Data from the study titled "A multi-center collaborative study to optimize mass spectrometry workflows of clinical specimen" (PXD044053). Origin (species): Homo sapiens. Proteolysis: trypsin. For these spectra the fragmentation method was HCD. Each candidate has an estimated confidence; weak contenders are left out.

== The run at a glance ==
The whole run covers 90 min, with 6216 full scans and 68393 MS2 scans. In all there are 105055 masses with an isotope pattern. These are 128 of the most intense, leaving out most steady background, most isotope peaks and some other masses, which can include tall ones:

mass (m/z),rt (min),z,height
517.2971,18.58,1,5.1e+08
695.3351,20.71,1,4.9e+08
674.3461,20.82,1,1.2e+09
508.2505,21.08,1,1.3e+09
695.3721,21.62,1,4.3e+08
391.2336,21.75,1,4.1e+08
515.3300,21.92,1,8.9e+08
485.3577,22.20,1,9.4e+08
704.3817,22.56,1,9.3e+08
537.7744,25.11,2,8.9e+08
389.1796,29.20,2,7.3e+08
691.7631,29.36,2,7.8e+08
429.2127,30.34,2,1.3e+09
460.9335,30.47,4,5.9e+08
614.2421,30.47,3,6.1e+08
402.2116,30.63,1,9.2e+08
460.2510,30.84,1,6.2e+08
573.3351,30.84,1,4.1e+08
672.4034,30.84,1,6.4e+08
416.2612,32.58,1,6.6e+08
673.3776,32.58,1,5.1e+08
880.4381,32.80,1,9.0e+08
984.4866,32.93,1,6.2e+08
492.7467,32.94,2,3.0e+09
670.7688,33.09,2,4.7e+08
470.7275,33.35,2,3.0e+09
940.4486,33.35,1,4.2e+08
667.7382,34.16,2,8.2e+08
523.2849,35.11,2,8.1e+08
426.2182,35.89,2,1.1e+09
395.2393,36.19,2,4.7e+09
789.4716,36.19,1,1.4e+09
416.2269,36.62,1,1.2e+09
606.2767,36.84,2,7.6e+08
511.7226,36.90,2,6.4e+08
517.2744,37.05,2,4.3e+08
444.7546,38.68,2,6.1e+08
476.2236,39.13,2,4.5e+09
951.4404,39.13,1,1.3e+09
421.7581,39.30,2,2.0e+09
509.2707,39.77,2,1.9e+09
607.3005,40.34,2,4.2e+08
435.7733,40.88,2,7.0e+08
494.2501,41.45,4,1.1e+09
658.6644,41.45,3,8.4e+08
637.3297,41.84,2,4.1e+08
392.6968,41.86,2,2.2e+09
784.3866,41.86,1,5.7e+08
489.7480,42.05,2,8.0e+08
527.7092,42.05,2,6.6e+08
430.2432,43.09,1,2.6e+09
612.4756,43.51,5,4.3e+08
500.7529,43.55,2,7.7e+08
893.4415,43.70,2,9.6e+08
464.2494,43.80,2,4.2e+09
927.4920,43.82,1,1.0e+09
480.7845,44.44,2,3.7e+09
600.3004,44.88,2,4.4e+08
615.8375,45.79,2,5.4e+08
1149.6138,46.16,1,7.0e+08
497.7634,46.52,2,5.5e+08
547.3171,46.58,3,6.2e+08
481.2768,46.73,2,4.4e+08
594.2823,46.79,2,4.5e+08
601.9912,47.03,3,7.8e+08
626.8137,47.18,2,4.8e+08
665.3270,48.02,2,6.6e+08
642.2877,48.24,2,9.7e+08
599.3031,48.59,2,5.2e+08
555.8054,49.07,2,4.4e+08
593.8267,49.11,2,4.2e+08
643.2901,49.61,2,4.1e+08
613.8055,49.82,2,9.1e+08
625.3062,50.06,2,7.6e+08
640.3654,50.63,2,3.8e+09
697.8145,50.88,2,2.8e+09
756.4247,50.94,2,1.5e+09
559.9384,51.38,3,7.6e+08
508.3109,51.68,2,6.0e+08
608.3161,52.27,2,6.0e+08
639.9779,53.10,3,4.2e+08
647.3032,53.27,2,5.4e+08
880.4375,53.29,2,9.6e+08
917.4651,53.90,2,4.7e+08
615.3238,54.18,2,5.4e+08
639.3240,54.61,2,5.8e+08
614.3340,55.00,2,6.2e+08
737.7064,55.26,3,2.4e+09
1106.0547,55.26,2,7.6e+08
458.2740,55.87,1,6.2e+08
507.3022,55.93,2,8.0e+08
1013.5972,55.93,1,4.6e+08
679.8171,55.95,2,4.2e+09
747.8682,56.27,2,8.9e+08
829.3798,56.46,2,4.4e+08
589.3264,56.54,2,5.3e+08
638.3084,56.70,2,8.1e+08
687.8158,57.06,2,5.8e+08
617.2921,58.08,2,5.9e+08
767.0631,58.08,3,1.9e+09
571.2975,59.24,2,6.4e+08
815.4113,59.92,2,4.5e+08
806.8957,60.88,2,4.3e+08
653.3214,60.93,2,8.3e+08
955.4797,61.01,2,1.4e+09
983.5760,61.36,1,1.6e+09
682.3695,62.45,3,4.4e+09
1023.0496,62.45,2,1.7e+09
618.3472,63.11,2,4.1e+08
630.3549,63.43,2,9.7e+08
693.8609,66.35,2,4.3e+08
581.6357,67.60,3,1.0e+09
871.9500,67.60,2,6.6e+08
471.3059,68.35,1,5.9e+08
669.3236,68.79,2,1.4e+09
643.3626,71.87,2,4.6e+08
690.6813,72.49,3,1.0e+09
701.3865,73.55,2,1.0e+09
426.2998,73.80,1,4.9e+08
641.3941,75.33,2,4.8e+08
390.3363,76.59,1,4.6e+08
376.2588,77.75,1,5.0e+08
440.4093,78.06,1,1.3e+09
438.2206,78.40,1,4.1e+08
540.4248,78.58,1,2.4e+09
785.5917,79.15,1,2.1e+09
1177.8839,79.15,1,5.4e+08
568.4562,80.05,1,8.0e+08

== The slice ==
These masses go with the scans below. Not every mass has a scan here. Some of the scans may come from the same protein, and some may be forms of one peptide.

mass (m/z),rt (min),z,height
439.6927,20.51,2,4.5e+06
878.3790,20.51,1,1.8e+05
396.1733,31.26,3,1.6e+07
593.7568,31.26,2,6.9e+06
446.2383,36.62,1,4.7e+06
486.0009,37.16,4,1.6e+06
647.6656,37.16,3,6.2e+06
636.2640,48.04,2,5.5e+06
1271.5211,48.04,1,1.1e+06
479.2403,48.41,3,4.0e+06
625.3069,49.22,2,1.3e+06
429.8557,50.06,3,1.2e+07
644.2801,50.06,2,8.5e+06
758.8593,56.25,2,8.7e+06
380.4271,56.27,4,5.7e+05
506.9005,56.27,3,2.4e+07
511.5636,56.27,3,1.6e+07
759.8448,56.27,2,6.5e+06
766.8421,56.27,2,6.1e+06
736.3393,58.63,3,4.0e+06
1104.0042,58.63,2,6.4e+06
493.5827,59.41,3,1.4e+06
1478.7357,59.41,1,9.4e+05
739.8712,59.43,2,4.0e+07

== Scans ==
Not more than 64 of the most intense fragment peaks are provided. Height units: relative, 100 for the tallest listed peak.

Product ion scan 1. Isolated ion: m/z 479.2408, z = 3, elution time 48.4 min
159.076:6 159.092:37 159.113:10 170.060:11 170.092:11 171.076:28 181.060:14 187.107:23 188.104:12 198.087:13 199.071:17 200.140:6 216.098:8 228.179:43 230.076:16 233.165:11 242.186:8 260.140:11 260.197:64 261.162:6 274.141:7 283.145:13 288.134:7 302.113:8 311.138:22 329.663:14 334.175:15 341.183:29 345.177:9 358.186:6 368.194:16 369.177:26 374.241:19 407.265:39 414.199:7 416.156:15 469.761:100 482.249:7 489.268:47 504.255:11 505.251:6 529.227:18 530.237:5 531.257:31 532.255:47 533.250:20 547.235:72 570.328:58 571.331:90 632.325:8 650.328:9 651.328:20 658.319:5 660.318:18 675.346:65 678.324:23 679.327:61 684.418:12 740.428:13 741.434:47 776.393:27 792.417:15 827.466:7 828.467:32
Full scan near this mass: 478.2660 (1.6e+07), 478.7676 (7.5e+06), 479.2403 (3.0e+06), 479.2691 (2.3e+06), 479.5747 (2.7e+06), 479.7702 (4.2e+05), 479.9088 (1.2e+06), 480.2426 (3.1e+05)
Candidates, best first:
1. K[Carboxymethyl]SASDLTWDNLK (0.75)
Source protein: Serotransferrin (TF, P02787), if the peptide is right
Annotation: {"y2": 260.197, "y3": 374.241, "y4": 489.268, "y5": 675.346, "y6": 776.393, "b2": 274.141, "b3": 345.177, "b5": 547.235, "b6": 660.318, "y2-H2O": 242.186, "y5-NH3": 658.319, "y5-NH3²⁺": 329.663, "b4-H2O": 414.199, "b5-H2O": 529.227, "a1": 159.113, "a6": 632.325, "internal WDN": 416.156, "imm. W": 159.092}

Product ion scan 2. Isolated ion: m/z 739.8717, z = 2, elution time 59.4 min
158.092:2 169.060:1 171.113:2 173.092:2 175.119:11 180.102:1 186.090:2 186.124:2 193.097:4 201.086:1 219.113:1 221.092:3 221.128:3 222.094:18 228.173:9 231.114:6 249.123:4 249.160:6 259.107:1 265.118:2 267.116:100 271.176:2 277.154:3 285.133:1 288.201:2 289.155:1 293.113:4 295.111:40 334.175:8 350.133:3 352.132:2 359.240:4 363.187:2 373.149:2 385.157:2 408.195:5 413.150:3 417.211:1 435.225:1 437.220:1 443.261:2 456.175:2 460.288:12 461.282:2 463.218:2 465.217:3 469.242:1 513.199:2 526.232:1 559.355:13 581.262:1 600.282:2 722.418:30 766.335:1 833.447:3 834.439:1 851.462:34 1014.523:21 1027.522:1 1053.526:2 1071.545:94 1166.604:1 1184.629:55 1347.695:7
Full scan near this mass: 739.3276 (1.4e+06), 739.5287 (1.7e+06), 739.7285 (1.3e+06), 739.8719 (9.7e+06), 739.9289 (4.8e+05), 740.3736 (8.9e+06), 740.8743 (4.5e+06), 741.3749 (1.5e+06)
Candidates, best first:
1. MYLGYEYVTAIR (0.99)
Source protein: Serotransferrin (TF, P02787)
Annotation: {"y1": 175.119, "y2": 288.201, "y3": 359.240, "y4": 460.288, "y5": 559.355, "y6": 722.418, "y7": 851.462, "y8": 1014.523, "y9": 1071.545, "y10": 1184.629, "y11": 1347.695, "b2": 295.111, "b3": 408.195, "b4": 465.217, "y1-NH3": 158.092, "y2-NH3": 271.176, "y4-NH3": 443.261, "y7-H2O": 833.447, "y7-NH3": 834.439, "y9-H2O": 1053.526, "a2": 267.116, "a4": 437.220, "internal LG": 171.113, "internal TA": 173.092, "internal GY-CO": 193.097, "internal GY": 221.092, "internal YL-CO": 249.160, "internal YE-CO": 265.118, "internal YL": 277.154, "internal YE": 293.113, "internal YLG": 334.175, "internal GYE": 350.133, "internal YVTA": 435.225, "internal YEY": 456.175, "internal LGYE": 463.218, "internal GYEY": 513.199}

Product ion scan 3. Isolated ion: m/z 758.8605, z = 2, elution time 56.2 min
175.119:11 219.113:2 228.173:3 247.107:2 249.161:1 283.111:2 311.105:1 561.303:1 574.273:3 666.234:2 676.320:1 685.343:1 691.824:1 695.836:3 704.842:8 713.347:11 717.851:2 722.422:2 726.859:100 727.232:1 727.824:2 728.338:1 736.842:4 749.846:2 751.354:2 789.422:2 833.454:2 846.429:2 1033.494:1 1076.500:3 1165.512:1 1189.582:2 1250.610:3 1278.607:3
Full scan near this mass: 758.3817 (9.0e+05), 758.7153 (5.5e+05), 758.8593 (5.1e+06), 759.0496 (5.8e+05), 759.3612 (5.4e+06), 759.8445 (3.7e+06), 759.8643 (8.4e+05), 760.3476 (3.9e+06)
Candidates, best first:
1. M[Oxidation]YLGYEYVTAIR plus a sodium ion in place of a proton (+21.982 Da), site not determined (0.40)
Source protein: Serotransferrin (TF, P02787), if the peptide is right
Annotation: {"y1": 175.119, "y6": 722.422, "y11²⁺": 685.343, "b2": 311.105, "y9-NH3": 1076.500, "y10-NH3": 1189.582, "b2-CH4SO": 247.107, "b10-CH4SO": 1165.512, "b11-CH4SO": 1278.607, "a2": 283.111, "precursor-CH4SO²⁺": 726.859, "precursor-H2O²⁺": 749.846}

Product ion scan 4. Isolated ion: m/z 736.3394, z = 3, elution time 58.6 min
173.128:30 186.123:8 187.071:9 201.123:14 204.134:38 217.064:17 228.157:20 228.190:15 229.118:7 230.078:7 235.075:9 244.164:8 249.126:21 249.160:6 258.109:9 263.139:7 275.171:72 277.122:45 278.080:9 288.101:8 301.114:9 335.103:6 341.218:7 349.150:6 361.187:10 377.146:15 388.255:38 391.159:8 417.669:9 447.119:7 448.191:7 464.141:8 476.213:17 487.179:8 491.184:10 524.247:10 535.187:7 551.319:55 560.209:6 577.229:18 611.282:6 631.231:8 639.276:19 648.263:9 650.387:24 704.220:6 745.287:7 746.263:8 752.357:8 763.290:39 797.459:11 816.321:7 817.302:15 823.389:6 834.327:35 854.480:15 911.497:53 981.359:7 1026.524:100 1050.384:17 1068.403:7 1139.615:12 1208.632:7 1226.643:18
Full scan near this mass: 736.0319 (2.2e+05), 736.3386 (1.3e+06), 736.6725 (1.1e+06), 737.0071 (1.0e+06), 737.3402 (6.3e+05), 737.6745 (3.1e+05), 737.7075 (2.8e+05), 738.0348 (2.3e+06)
Candidates, best first:
1. IM[Dioxidation]NGEADAM[Oxidation]SLDGGFVYIAGK (0.90)
Source protein: Serotransferrin (TF, P02787)
Annotation: {"y2": 204.134, "y3": 275.171, "y4": 388.255, "y5": 551.319, "y6": 650.387, "y7": 797.459, "y8": 854.480, "y9": 911.497, "y10": 1026.524, "y11": 1139.615, "y12": 1226.643, "b2": 277.122, "b3": 391.159, "b4": 448.191, "b5": 577.229, "b6": 648.263, "b7": 763.290, "b8": 834.327, "b9": 981.359, "b10": 1068.403, "y2-H2O": 186.123, "y12-H2O": 1208.632, "b5-NH3": 560.209, "b6-NH3": 631.231, "b7-H2O": 745.287, "b7-NH3": 746.263, "b8-H2O": 816.321, "b8-NH3": 817.302, "b10-H2O": 1050.384, "a2": 249.126, "internal SL-CO": 173.128, "internal GE": 187.071, "internal SL": 201.123, "internal M[Oxidation]S-H2O": 217.064, "internal LD": 229.118, "internal DGG": 230.078, "internal M[Oxidation]S": 235.075, "internal GEA": 258.109, "internal VY": 263.139, "internal M[Dioxidation]N": 278.080, "internal NGE": 301.114, "internal M[Dioxidation]NG": 335.103, "internal GGFV": 361.187, "internal DGGF": 377.146, "internal M[Dioxidation]NGE": 464.141}

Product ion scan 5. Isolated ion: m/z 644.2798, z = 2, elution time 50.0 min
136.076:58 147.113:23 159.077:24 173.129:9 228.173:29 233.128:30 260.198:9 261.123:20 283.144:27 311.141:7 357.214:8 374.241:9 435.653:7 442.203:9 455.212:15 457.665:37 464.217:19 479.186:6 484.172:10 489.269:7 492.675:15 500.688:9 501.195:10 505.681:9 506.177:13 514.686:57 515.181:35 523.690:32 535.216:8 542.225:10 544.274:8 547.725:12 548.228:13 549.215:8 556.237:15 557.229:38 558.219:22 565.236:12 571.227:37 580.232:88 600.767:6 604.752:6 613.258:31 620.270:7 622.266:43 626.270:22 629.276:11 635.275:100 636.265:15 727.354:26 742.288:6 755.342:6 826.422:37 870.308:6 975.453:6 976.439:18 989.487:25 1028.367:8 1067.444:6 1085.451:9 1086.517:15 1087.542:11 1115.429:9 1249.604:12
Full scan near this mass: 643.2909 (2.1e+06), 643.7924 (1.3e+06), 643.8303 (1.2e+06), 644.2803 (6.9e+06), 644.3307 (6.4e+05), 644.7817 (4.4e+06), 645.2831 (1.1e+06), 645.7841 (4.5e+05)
Candidates, best first:
1. SASDLTWDNLK with a calcium ion in place of two protons (+37.947 Da) (unlocalised) (0.70)
Source protein: Serotransferrin (TF, P02787), if the peptide is right
Annotation: {"y1": 147.113, "y2": 260.198, "y3": 374.241, "y4": 489.269, "y10²⁺": 600.767, "b2": 159.077, "b9": 1028.367, "y3-NH3": 357.214, "y9-H2O²⁺": 556.237, "precursor-H2O²⁺": 635.275}

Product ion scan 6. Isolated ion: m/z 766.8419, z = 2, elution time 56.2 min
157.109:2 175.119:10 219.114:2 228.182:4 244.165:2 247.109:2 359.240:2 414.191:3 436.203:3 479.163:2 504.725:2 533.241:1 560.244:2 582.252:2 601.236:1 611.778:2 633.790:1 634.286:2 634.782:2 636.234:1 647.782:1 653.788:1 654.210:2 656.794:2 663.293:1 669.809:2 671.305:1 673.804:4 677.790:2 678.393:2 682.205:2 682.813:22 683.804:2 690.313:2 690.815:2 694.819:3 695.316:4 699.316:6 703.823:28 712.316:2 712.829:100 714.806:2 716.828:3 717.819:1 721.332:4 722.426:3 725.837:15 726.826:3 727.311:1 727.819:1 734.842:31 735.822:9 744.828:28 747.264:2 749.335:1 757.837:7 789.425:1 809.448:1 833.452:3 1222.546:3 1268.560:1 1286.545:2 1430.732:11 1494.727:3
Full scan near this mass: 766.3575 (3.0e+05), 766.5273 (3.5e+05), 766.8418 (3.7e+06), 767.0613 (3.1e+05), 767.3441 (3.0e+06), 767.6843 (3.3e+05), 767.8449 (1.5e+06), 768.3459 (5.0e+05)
Candidates, best first: not identified

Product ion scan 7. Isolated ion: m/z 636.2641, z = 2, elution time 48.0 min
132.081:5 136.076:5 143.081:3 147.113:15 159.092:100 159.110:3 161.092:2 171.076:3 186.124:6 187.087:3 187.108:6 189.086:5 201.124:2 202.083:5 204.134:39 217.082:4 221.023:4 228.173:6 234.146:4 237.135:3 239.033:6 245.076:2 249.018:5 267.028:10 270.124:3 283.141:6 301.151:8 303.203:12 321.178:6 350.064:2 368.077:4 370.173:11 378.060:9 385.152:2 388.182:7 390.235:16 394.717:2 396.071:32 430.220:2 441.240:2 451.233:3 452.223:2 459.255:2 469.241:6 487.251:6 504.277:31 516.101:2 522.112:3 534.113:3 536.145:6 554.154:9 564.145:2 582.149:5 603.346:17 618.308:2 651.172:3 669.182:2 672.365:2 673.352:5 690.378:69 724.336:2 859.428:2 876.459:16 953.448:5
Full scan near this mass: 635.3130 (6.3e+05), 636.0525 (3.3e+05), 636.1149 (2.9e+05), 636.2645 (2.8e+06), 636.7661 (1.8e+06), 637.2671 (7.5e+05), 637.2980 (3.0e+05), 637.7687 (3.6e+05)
Candidates, best first:
1. C[Trioxidation]DEWSVNSVGK (0.85)
Source protein: Serotransferrin (TF, P02787)
Annotation: {"y1": 147.113, "y2": 204.134, "y3": 303.203, "y4": 390.235, "y5": 504.277, "y6": 603.346, "y7": 690.378, "y8": 876.459, "b2": 267.028, "b3": 396.071, "b4": 582.149, "b5": 669.182, "y2-H2O": 186.124, "y2-NH3": 187.108, "y5-NH3": 487.251, "y7-H2O": 672.365, "y7-NH3": 673.352, "y8-NH3": 859.428, "y8-NH3²⁺": 430.220, "b2-H2O": 249.018, "b3-H2O": 378.060, "b4-H2O": 564.145, "b5-H2O": 651.172, "a2": 239.033, "a3": 368.077, "a4": 554.154, "internal NS": 202.083, "internal DE-CO": 217.082, "internal DE": 245.076, "internal SVN-H2O": 283.141, "internal SVN": 301.151, "internal SVNS": 388.182, "imm. W": 159.092}

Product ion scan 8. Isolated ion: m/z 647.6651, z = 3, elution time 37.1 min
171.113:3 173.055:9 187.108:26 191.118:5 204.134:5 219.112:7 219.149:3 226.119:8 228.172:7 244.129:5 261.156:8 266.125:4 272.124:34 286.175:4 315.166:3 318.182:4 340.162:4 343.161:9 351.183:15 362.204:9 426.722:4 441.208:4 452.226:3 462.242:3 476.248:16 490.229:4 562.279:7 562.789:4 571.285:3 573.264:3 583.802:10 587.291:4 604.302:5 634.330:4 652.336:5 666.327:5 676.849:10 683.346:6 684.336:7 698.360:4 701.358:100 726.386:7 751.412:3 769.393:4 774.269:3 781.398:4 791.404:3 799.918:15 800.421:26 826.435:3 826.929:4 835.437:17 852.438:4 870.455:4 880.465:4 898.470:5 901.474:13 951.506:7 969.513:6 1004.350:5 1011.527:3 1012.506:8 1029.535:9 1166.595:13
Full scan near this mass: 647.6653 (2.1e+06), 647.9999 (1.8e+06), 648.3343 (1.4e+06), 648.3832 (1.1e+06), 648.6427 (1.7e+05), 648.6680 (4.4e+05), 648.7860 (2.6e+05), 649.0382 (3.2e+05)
Candidates, best first:
1. GDVAFVK[Carboxymethyl]HQTVPQNTGGK (0.75)
Source protein: Serotransferrin (TF, P02787), if the peptide is right
Annotation: {"y2": 204.134, "y3": 261.156, "y4": 362.204, "y5": 476.248, "y6": 604.302, "y7": 701.358, "y7²⁺": 351.183, "y8": 800.421, "y9": 901.474, "y10": 1029.535, "y11": 1166.595, "y11²⁺": 583.802, "y12²⁺": 676.849, "y13²⁺": 726.386, "y14²⁺": 799.918, "y15²⁺": 835.437, "b2": 173.055, "b3": 272.124, "b4": 343.161, "b5": 490.229, "b10²⁺": 571.285, "y2-NH3": 187.108, "y7-H2O": 683.346, "y7-NH3": 684.336, "y10-H2O": 1011.527, "y10-NH3": 1012.506, "y14-NH3²⁺": 791.404, "y15-H2O²⁺": 826.435, "y15-NH3²⁺": 826.929, "b10-H2O²⁺": 562.279, "b14-H2O²⁺": 781.398, "a3": 244.129, "a4": 315.166, "internal VA": 171.113, "internal AF-CO": 191.118, "internal AF": 219.112, "internal PQ": 226.119, "internal HQ": 266.125, "internal VK[Carboxymethyl]": 286.175, "internal VAF": 318.182, "internal PQN": 340.162, "internal PQNT": 441.208, "internal K[Carboxymethyl]HQ": 452.226}

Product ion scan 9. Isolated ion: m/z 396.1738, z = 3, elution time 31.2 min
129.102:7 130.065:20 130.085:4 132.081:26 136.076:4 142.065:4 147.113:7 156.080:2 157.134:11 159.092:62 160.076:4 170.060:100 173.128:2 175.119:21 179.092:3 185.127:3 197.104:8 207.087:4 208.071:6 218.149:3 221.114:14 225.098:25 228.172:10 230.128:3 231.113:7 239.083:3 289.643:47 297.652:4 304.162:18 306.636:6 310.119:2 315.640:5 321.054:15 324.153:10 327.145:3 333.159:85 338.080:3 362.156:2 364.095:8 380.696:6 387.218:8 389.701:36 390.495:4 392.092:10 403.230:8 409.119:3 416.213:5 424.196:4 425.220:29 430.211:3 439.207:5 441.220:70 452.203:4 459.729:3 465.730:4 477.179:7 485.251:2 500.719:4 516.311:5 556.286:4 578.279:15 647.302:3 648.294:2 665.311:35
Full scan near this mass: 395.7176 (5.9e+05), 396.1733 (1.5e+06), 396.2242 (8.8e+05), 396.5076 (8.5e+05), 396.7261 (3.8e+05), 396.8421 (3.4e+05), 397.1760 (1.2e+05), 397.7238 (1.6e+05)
Candidates, best first:
1. WC[Trioxidation]ALSHHER (0.90)
Source protein: Serotransferrin (TF, P02787)
Annotation: {"y1": 175.119, "y2": 304.162, "y3": 441.220, "y3²⁺": 221.114, "y4": 578.279, "y4²⁺": 289.643, "y5": 665.311, "y5²⁺": 333.159, "y6²⁺": 389.701, "y7²⁺": 425.220, "y8²⁺": 500.719, "b2": 338.080, "b3": 409.119, "y3-NH3": 424.196, "y5-H2O": 647.302, "y5-H2O²⁺": 324.153, "y6-H2O²⁺": 380.696, "y7-H2O²⁺": 416.213, "precursor-NH3³⁺": 390.495, "internal AL-CO": 157.134, "internal AL": 185.127, "internal SH-CO": 197.104, "internal SH-H2O": 207.087, "internal SH": 225.098, "internal SHH": 362.156, "imm. W": 159.092}

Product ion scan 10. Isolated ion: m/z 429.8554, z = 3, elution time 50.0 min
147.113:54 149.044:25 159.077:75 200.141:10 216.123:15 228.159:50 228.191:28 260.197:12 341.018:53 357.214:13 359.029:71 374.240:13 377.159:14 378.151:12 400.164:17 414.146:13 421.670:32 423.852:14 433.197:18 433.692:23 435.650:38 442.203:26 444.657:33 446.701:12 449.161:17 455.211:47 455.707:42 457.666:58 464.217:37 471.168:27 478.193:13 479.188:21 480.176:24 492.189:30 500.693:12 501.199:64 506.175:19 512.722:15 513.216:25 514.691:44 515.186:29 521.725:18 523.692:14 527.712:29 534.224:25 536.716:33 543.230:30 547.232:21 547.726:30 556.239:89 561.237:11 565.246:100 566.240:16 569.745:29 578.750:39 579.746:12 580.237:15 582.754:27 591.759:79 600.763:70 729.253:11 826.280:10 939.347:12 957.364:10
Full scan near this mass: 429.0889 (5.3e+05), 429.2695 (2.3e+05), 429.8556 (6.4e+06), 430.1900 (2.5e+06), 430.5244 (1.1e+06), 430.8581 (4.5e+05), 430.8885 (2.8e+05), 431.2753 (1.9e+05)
Candidates, best first:
1. SASDLTWDNLK plus a calcium ion in place of two protons (+37.947 Da), site not determined (0.90)
Source protein: Serotransferrin (TF, P02787)
Annotation: {"y1": 147.113, "y2": 260.197, "y3": 374.240, "y7²⁺": 464.217, "y8²⁺": 521.725, "y9²⁺": 565.246, "y10²⁺": 600.763, "b2": 159.077, "y3-NH3": 357.214, "y7-H2O²⁺": 455.211, "y7-NH3²⁺": 455.707, "y8-H2O²⁺": 512.722, "y8-NH3²⁺": 513.216, "y9-H2O²⁺": 556.239, "y10-H2O²⁺": 591.759, "precursor-H2O³⁺": 423.852}

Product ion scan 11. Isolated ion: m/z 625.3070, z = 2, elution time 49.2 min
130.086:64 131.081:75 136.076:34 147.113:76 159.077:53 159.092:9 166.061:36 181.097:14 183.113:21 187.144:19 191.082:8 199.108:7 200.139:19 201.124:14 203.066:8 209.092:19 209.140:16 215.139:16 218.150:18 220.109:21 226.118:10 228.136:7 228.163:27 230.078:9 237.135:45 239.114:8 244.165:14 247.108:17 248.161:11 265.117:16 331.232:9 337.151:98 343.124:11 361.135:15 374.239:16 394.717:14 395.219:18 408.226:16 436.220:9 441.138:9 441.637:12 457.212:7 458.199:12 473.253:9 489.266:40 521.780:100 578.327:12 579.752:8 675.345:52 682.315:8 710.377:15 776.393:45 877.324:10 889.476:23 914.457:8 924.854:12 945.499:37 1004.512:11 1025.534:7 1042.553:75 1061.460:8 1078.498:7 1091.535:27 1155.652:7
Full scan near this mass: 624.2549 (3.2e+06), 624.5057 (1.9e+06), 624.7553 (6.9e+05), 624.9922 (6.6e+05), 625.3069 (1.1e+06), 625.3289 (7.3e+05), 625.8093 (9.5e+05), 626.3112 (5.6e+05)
Against scan 10, this peptide measures about 37.94 Da lighter. Shared peaks include scan 10's b2, y1 and y3.
Candidates, best first:
1. SASDLTWDNLK (0.99)
Source protein: Serotransferrin (TF, P02787)
Annotation: {"y1": 147.113, "y3": 374.239, "y4": 489.266, "y5": 675.345, "y6": 776.393, "y7": 889.476, "y8": 1004.512, "y9": 1091.535, "b2": 159.077, "b4": 361.135, "y1-NH3": 130.086, "b4-H2O": 343.124, "a2": 131.081, "imm. W": 159.092}

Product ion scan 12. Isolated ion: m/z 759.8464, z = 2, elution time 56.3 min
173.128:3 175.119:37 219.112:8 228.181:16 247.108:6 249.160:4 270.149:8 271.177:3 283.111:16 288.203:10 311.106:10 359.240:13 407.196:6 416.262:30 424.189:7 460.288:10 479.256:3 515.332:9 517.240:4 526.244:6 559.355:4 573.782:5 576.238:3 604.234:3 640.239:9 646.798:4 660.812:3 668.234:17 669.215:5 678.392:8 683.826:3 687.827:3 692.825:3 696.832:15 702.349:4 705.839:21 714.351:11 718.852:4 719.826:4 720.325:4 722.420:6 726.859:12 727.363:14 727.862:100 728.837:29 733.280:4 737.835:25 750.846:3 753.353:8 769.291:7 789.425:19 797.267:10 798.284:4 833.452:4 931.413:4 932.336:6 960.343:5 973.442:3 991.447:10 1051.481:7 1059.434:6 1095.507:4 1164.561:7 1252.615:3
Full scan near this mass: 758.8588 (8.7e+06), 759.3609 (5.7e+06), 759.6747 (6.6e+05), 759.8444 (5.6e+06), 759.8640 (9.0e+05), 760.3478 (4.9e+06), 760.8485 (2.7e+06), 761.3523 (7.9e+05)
Compared with scan 2, the neutral mass is about 39.95 Da heavier. The peaks in common include scan 2's y1, y2, y3, y4, y5 and y6.
Candidates, best first:
1. M[Oxidation]YLGYEYVTAIR and an aluminium ion in place of three protons (+23.958 Da), position not fixed by the fragments (0.90)
Source protein: Serotransferrin (TF, P02787)
Annotation: {"y1": 175.119, "y2": 288.203, "y3": 359.240, "y4": 460.288, "y5": 559.355, "y6": 722.420, "y9": 1095.507, "b2": 311.106, "b3": 424.189, "b6": 797.267, "b7": 960.343, "y2-NH3": 271.177, "b2-CH4SO": 247.108, "b6-CH4SO": 733.280, "a2": 283.111, "precursor-H2O²⁺": 750.846}

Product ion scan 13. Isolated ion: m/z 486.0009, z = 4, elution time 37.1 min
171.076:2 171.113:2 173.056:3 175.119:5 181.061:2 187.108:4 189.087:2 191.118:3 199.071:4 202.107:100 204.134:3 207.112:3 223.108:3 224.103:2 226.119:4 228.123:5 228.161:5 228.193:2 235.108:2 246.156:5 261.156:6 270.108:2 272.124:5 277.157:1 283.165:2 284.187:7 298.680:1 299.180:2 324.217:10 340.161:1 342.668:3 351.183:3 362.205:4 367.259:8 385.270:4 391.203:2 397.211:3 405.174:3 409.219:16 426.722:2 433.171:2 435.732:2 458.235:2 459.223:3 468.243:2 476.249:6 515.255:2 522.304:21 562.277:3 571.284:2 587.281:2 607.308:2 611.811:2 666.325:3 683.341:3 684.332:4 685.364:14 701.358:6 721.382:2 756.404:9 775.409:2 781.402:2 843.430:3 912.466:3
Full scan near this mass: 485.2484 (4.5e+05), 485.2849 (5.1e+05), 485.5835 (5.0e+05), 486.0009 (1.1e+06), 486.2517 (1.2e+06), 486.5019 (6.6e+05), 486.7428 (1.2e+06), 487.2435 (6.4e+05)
Candidates, best first:
1. GDVAFVK[Carboxymethyl]HQTVPQNTGGK (0.70)
Source protein: Serotransferrin (TF, P02787), if the peptide is right
Annotation: {"y2": 204.134, "y3": 261.156, "y4": 362.205, "y5": 476.249, "y7": 701.358, "y7²⁺": 351.183, "b2": 173.056, "b3": 272.124, "b7": 775.409, "b8": 912.466, "b10²⁺": 571.284, "y2-NH3": 187.108, "y5-H2O": 458.235, "y5-NH3": 459.223, "y6-NH3": 587.281, "y7-H2O": 683.341, "y7-NH3": 684.332, "y7-NH3²⁺": 342.668, "b10-H2O²⁺": 562.277, "b11-H2O²⁺": 611.811, "b14-H2O²⁺": 781.402, "internal PQN": 340.161}

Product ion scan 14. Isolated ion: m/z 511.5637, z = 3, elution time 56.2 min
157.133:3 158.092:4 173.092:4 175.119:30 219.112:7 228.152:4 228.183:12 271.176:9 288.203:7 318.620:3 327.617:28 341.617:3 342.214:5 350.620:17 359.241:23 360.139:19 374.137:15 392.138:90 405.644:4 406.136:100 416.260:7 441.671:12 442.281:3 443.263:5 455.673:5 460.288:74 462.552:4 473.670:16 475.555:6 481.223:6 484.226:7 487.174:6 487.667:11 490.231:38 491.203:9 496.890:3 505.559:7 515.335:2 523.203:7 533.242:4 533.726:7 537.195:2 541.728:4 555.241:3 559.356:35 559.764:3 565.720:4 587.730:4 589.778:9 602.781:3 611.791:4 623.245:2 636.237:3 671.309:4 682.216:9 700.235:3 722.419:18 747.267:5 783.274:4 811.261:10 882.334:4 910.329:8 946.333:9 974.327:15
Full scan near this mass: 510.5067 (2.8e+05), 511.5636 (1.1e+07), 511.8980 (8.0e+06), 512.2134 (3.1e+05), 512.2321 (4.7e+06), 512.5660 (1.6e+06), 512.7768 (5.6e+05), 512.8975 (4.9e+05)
Compared with scan 12, the neutral mass is about 13.99 Da heavier. Shared peaks include scan 12's y1, y2, y3, y4, y5 and y6. Moved by the same mass: scan 12's b6 to 811.261, b7 to 974.327.
Candidates, best first:
1. M[Oxidation]YLGYEYVTAIR and a calcium ion in place of two protons (+37.947 Da), position not fixed by the fragments (0.90)
Source protein: Serotransferrin (TF, P02787)
Annotation: {"y1": 175.119, "y2": 288.203, "y3": 359.241, "y4": 460.288, "y5": 559.356, "y6": 722.419, "y10²⁺": 611.791, "y11³⁺": 462.552, "b6": 811.261, "b7": 974.327, "y1-NH3": 158.092, "y2-NH3": 271.176, "y3-NH3": 342.214, "y4-H2O": 442.281, "y4-NH3": 443.263, "y10-H2O²⁺": 602.781, "b6-CH4SO": 747.267, "b7-CH4SO": 910.329, "a6": 783.274, "a7": 946.333, "precursor-CH4SO³⁺": 490.231, "precursor-H2O³⁺": 505.559}

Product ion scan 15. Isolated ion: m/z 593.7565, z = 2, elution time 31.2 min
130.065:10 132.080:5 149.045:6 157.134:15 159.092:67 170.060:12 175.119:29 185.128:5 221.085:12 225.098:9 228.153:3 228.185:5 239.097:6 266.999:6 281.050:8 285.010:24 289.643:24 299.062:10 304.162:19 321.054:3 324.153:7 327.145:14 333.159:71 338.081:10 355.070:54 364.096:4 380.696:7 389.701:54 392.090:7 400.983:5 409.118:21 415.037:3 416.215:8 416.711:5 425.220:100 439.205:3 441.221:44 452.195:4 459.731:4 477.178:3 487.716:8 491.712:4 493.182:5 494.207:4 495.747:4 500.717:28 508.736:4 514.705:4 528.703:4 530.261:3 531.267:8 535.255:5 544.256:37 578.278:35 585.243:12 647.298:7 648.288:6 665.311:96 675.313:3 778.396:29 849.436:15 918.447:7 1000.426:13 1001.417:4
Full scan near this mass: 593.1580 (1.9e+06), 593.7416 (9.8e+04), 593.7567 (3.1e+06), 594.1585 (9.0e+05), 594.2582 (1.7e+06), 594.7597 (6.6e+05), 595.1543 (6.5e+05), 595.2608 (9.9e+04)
The same neutral mass as scan 9, in a different charge state and at about the same time. Recurring here: that scan's y3, y4, y4²⁺, y5, y5²⁺, y6²⁺, y7²⁺ and y8²⁺.
Candidates, best first:
1. WC[Trioxidation]ALSHHER (0.90)
Source protein: Serotransferrin (TF, P02787)
Annotation: {"y1": 175.119, "y2": 304.162, "y3": 441.221, "y4": 578.278, "y4²⁺": 289.643, "y5": 665.311, "y5²⁺": 333.159, "y6": 778.396, "y6²⁺": 389.701, "y7": 849.436, "y7²⁺": 425.220, "y8": 1000.426, "y8²⁺": 500.717, "b2": 338.081, "b3": 409.118, "y5-H2O": 647.298, "y5-NH3": 648.288, "y5-H2O²⁺": 324.153, "y6-H2O²⁺": 380.696, "y7-H2O²⁺": 416.215, "y7-NH3²⁺": 416.711, "y8-H2O²⁺": 491.712, "precursor-NH3²⁺": 585.243, "internal AL-CO": 157.134, "internal AL": 185.128, "internal SH": 225.098, "imm. W": 159.092}

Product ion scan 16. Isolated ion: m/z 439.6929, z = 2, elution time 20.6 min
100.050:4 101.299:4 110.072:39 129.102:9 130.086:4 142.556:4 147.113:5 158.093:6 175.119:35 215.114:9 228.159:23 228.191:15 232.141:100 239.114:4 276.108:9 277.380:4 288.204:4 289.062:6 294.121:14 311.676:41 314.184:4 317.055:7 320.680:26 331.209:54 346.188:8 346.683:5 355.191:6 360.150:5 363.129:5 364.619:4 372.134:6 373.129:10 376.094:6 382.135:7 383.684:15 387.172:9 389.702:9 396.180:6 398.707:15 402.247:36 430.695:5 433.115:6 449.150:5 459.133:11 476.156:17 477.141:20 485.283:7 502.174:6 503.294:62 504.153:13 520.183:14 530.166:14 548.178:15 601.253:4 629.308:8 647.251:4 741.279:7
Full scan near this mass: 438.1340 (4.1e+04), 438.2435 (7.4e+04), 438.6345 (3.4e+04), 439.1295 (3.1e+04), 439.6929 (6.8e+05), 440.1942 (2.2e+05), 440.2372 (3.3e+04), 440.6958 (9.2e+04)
Candidates, best first:
1. SC[Trioxidation]HTAVGR (0.90)
Source protein: Serotransferrin (TF, P02787)
Annotation: {"y1": 175.119, "y2": 232.141, "y3": 331.209, "y4": 402.247, "y5": 503.294, "y6²⁺": 320.680, "y7²⁺": 396.180, "b3": 376.094, "b4": 477.141, "b5": 548.178, "b6": 647.251, "y1-NH3": 158.093, "y2-NH3": 215.114, "y3-NH3": 314.184, "y5-H2O": 485.283, "y6-H2O²⁺": 311.676, "y7-H2O²⁺": 387.172, "b4-H2O": 459.133, "b5-H2O": 530.166, "a5": 520.183, "internal HT": 239.114, "internal C[Trioxidation]H": 289.062, "imm. H": 110.072}

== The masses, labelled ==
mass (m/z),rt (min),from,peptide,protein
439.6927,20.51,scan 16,SC[Trioxidation]HTAVGR,TF
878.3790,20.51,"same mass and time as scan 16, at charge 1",SC[Trioxidation]HTAVGR,TF
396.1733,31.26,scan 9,WC[Trioxidation]ALSHHER,TF
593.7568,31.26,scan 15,WC[Trioxidation]ALSHHER,TF
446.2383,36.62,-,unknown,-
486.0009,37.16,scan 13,GDVAFVK[Carboxymethyl]HQTVPQNTGGK (uncertain),"TF, if the peptide is right"
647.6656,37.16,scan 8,GDVAFVK[Carboxymethyl]HQTVPQNTGGK (uncertain),"TF, if the peptide is right"
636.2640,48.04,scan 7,C[Trioxidation]DEWSVNSVGK,TF
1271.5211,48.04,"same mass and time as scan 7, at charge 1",C[Trioxidation]DEWSVNSVGK,TF
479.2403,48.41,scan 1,K[Carboxymethyl]SASDLTWDNLK (uncertain),"TF, if the peptide is right"
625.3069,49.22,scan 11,SASDLTWDNLK,TF
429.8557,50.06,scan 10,"SASDLTWDNLK and a calcium ion in place of two protons (+37.947 Da), position not fixed by the fragments",TF
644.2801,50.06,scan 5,SASDLTWDNLK with a calcium ion in place of two protons (+37.947 Da) (unlocalised) (uncertain),"TF, if the peptide is right"
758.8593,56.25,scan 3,M[Oxidation]YLGYEYVTAIR + a sodium ion in place of a proton (+21.982 Da) (site open) (only a guess),"TF, if the peptide is right"
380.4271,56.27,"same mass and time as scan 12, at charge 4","M[Oxidation]YLGYEYVTAIR plus an aluminium ion in place of three protons (+23.958 Da), site not determined",TF
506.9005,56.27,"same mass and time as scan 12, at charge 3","M[Oxidation]YLGYEYVTAIR, carrying an aluminium ion in place of three protons (+23.958 Da) at an undetermined site",TF
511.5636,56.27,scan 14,"M[Oxidation]YLGYEYVTAIR, carrying a calcium ion in place of two protons (+37.947 Da) at an undetermined site",TF
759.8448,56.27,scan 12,"M[Oxidation]YLGYEYVTAIR and an aluminium ion in place of three protons (+23.958 Da), position not fixed by the fragments",TF
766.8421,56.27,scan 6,unknown,-
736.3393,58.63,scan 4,IM[Dioxidation]NGEADAM[Oxidation]SLDGGFVYIAGK,TF
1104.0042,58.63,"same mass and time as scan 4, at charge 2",IM[Dioxidation]NGEADAM[Oxidation]SLDGGFVYIAGK,TF
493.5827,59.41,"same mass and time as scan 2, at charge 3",MYLGYEYVTAIR,TF
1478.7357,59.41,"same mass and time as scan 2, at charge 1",MYLGYEYVTAIR,TF
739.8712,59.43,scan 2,MYLGYEYVTAIR,TF

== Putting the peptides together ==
- Scans 2, 4, 7, 9, 10, 11, 12, 14, 15 and 16: 6 peptides of Serotransferrin (TF, P02787). These scans cover residues 332-343, 363-371, 374-384, 400-420, 454-464 and 468-475 of its 698 residues. Scans 1, 3, 5, 8 and 13 may belong here too.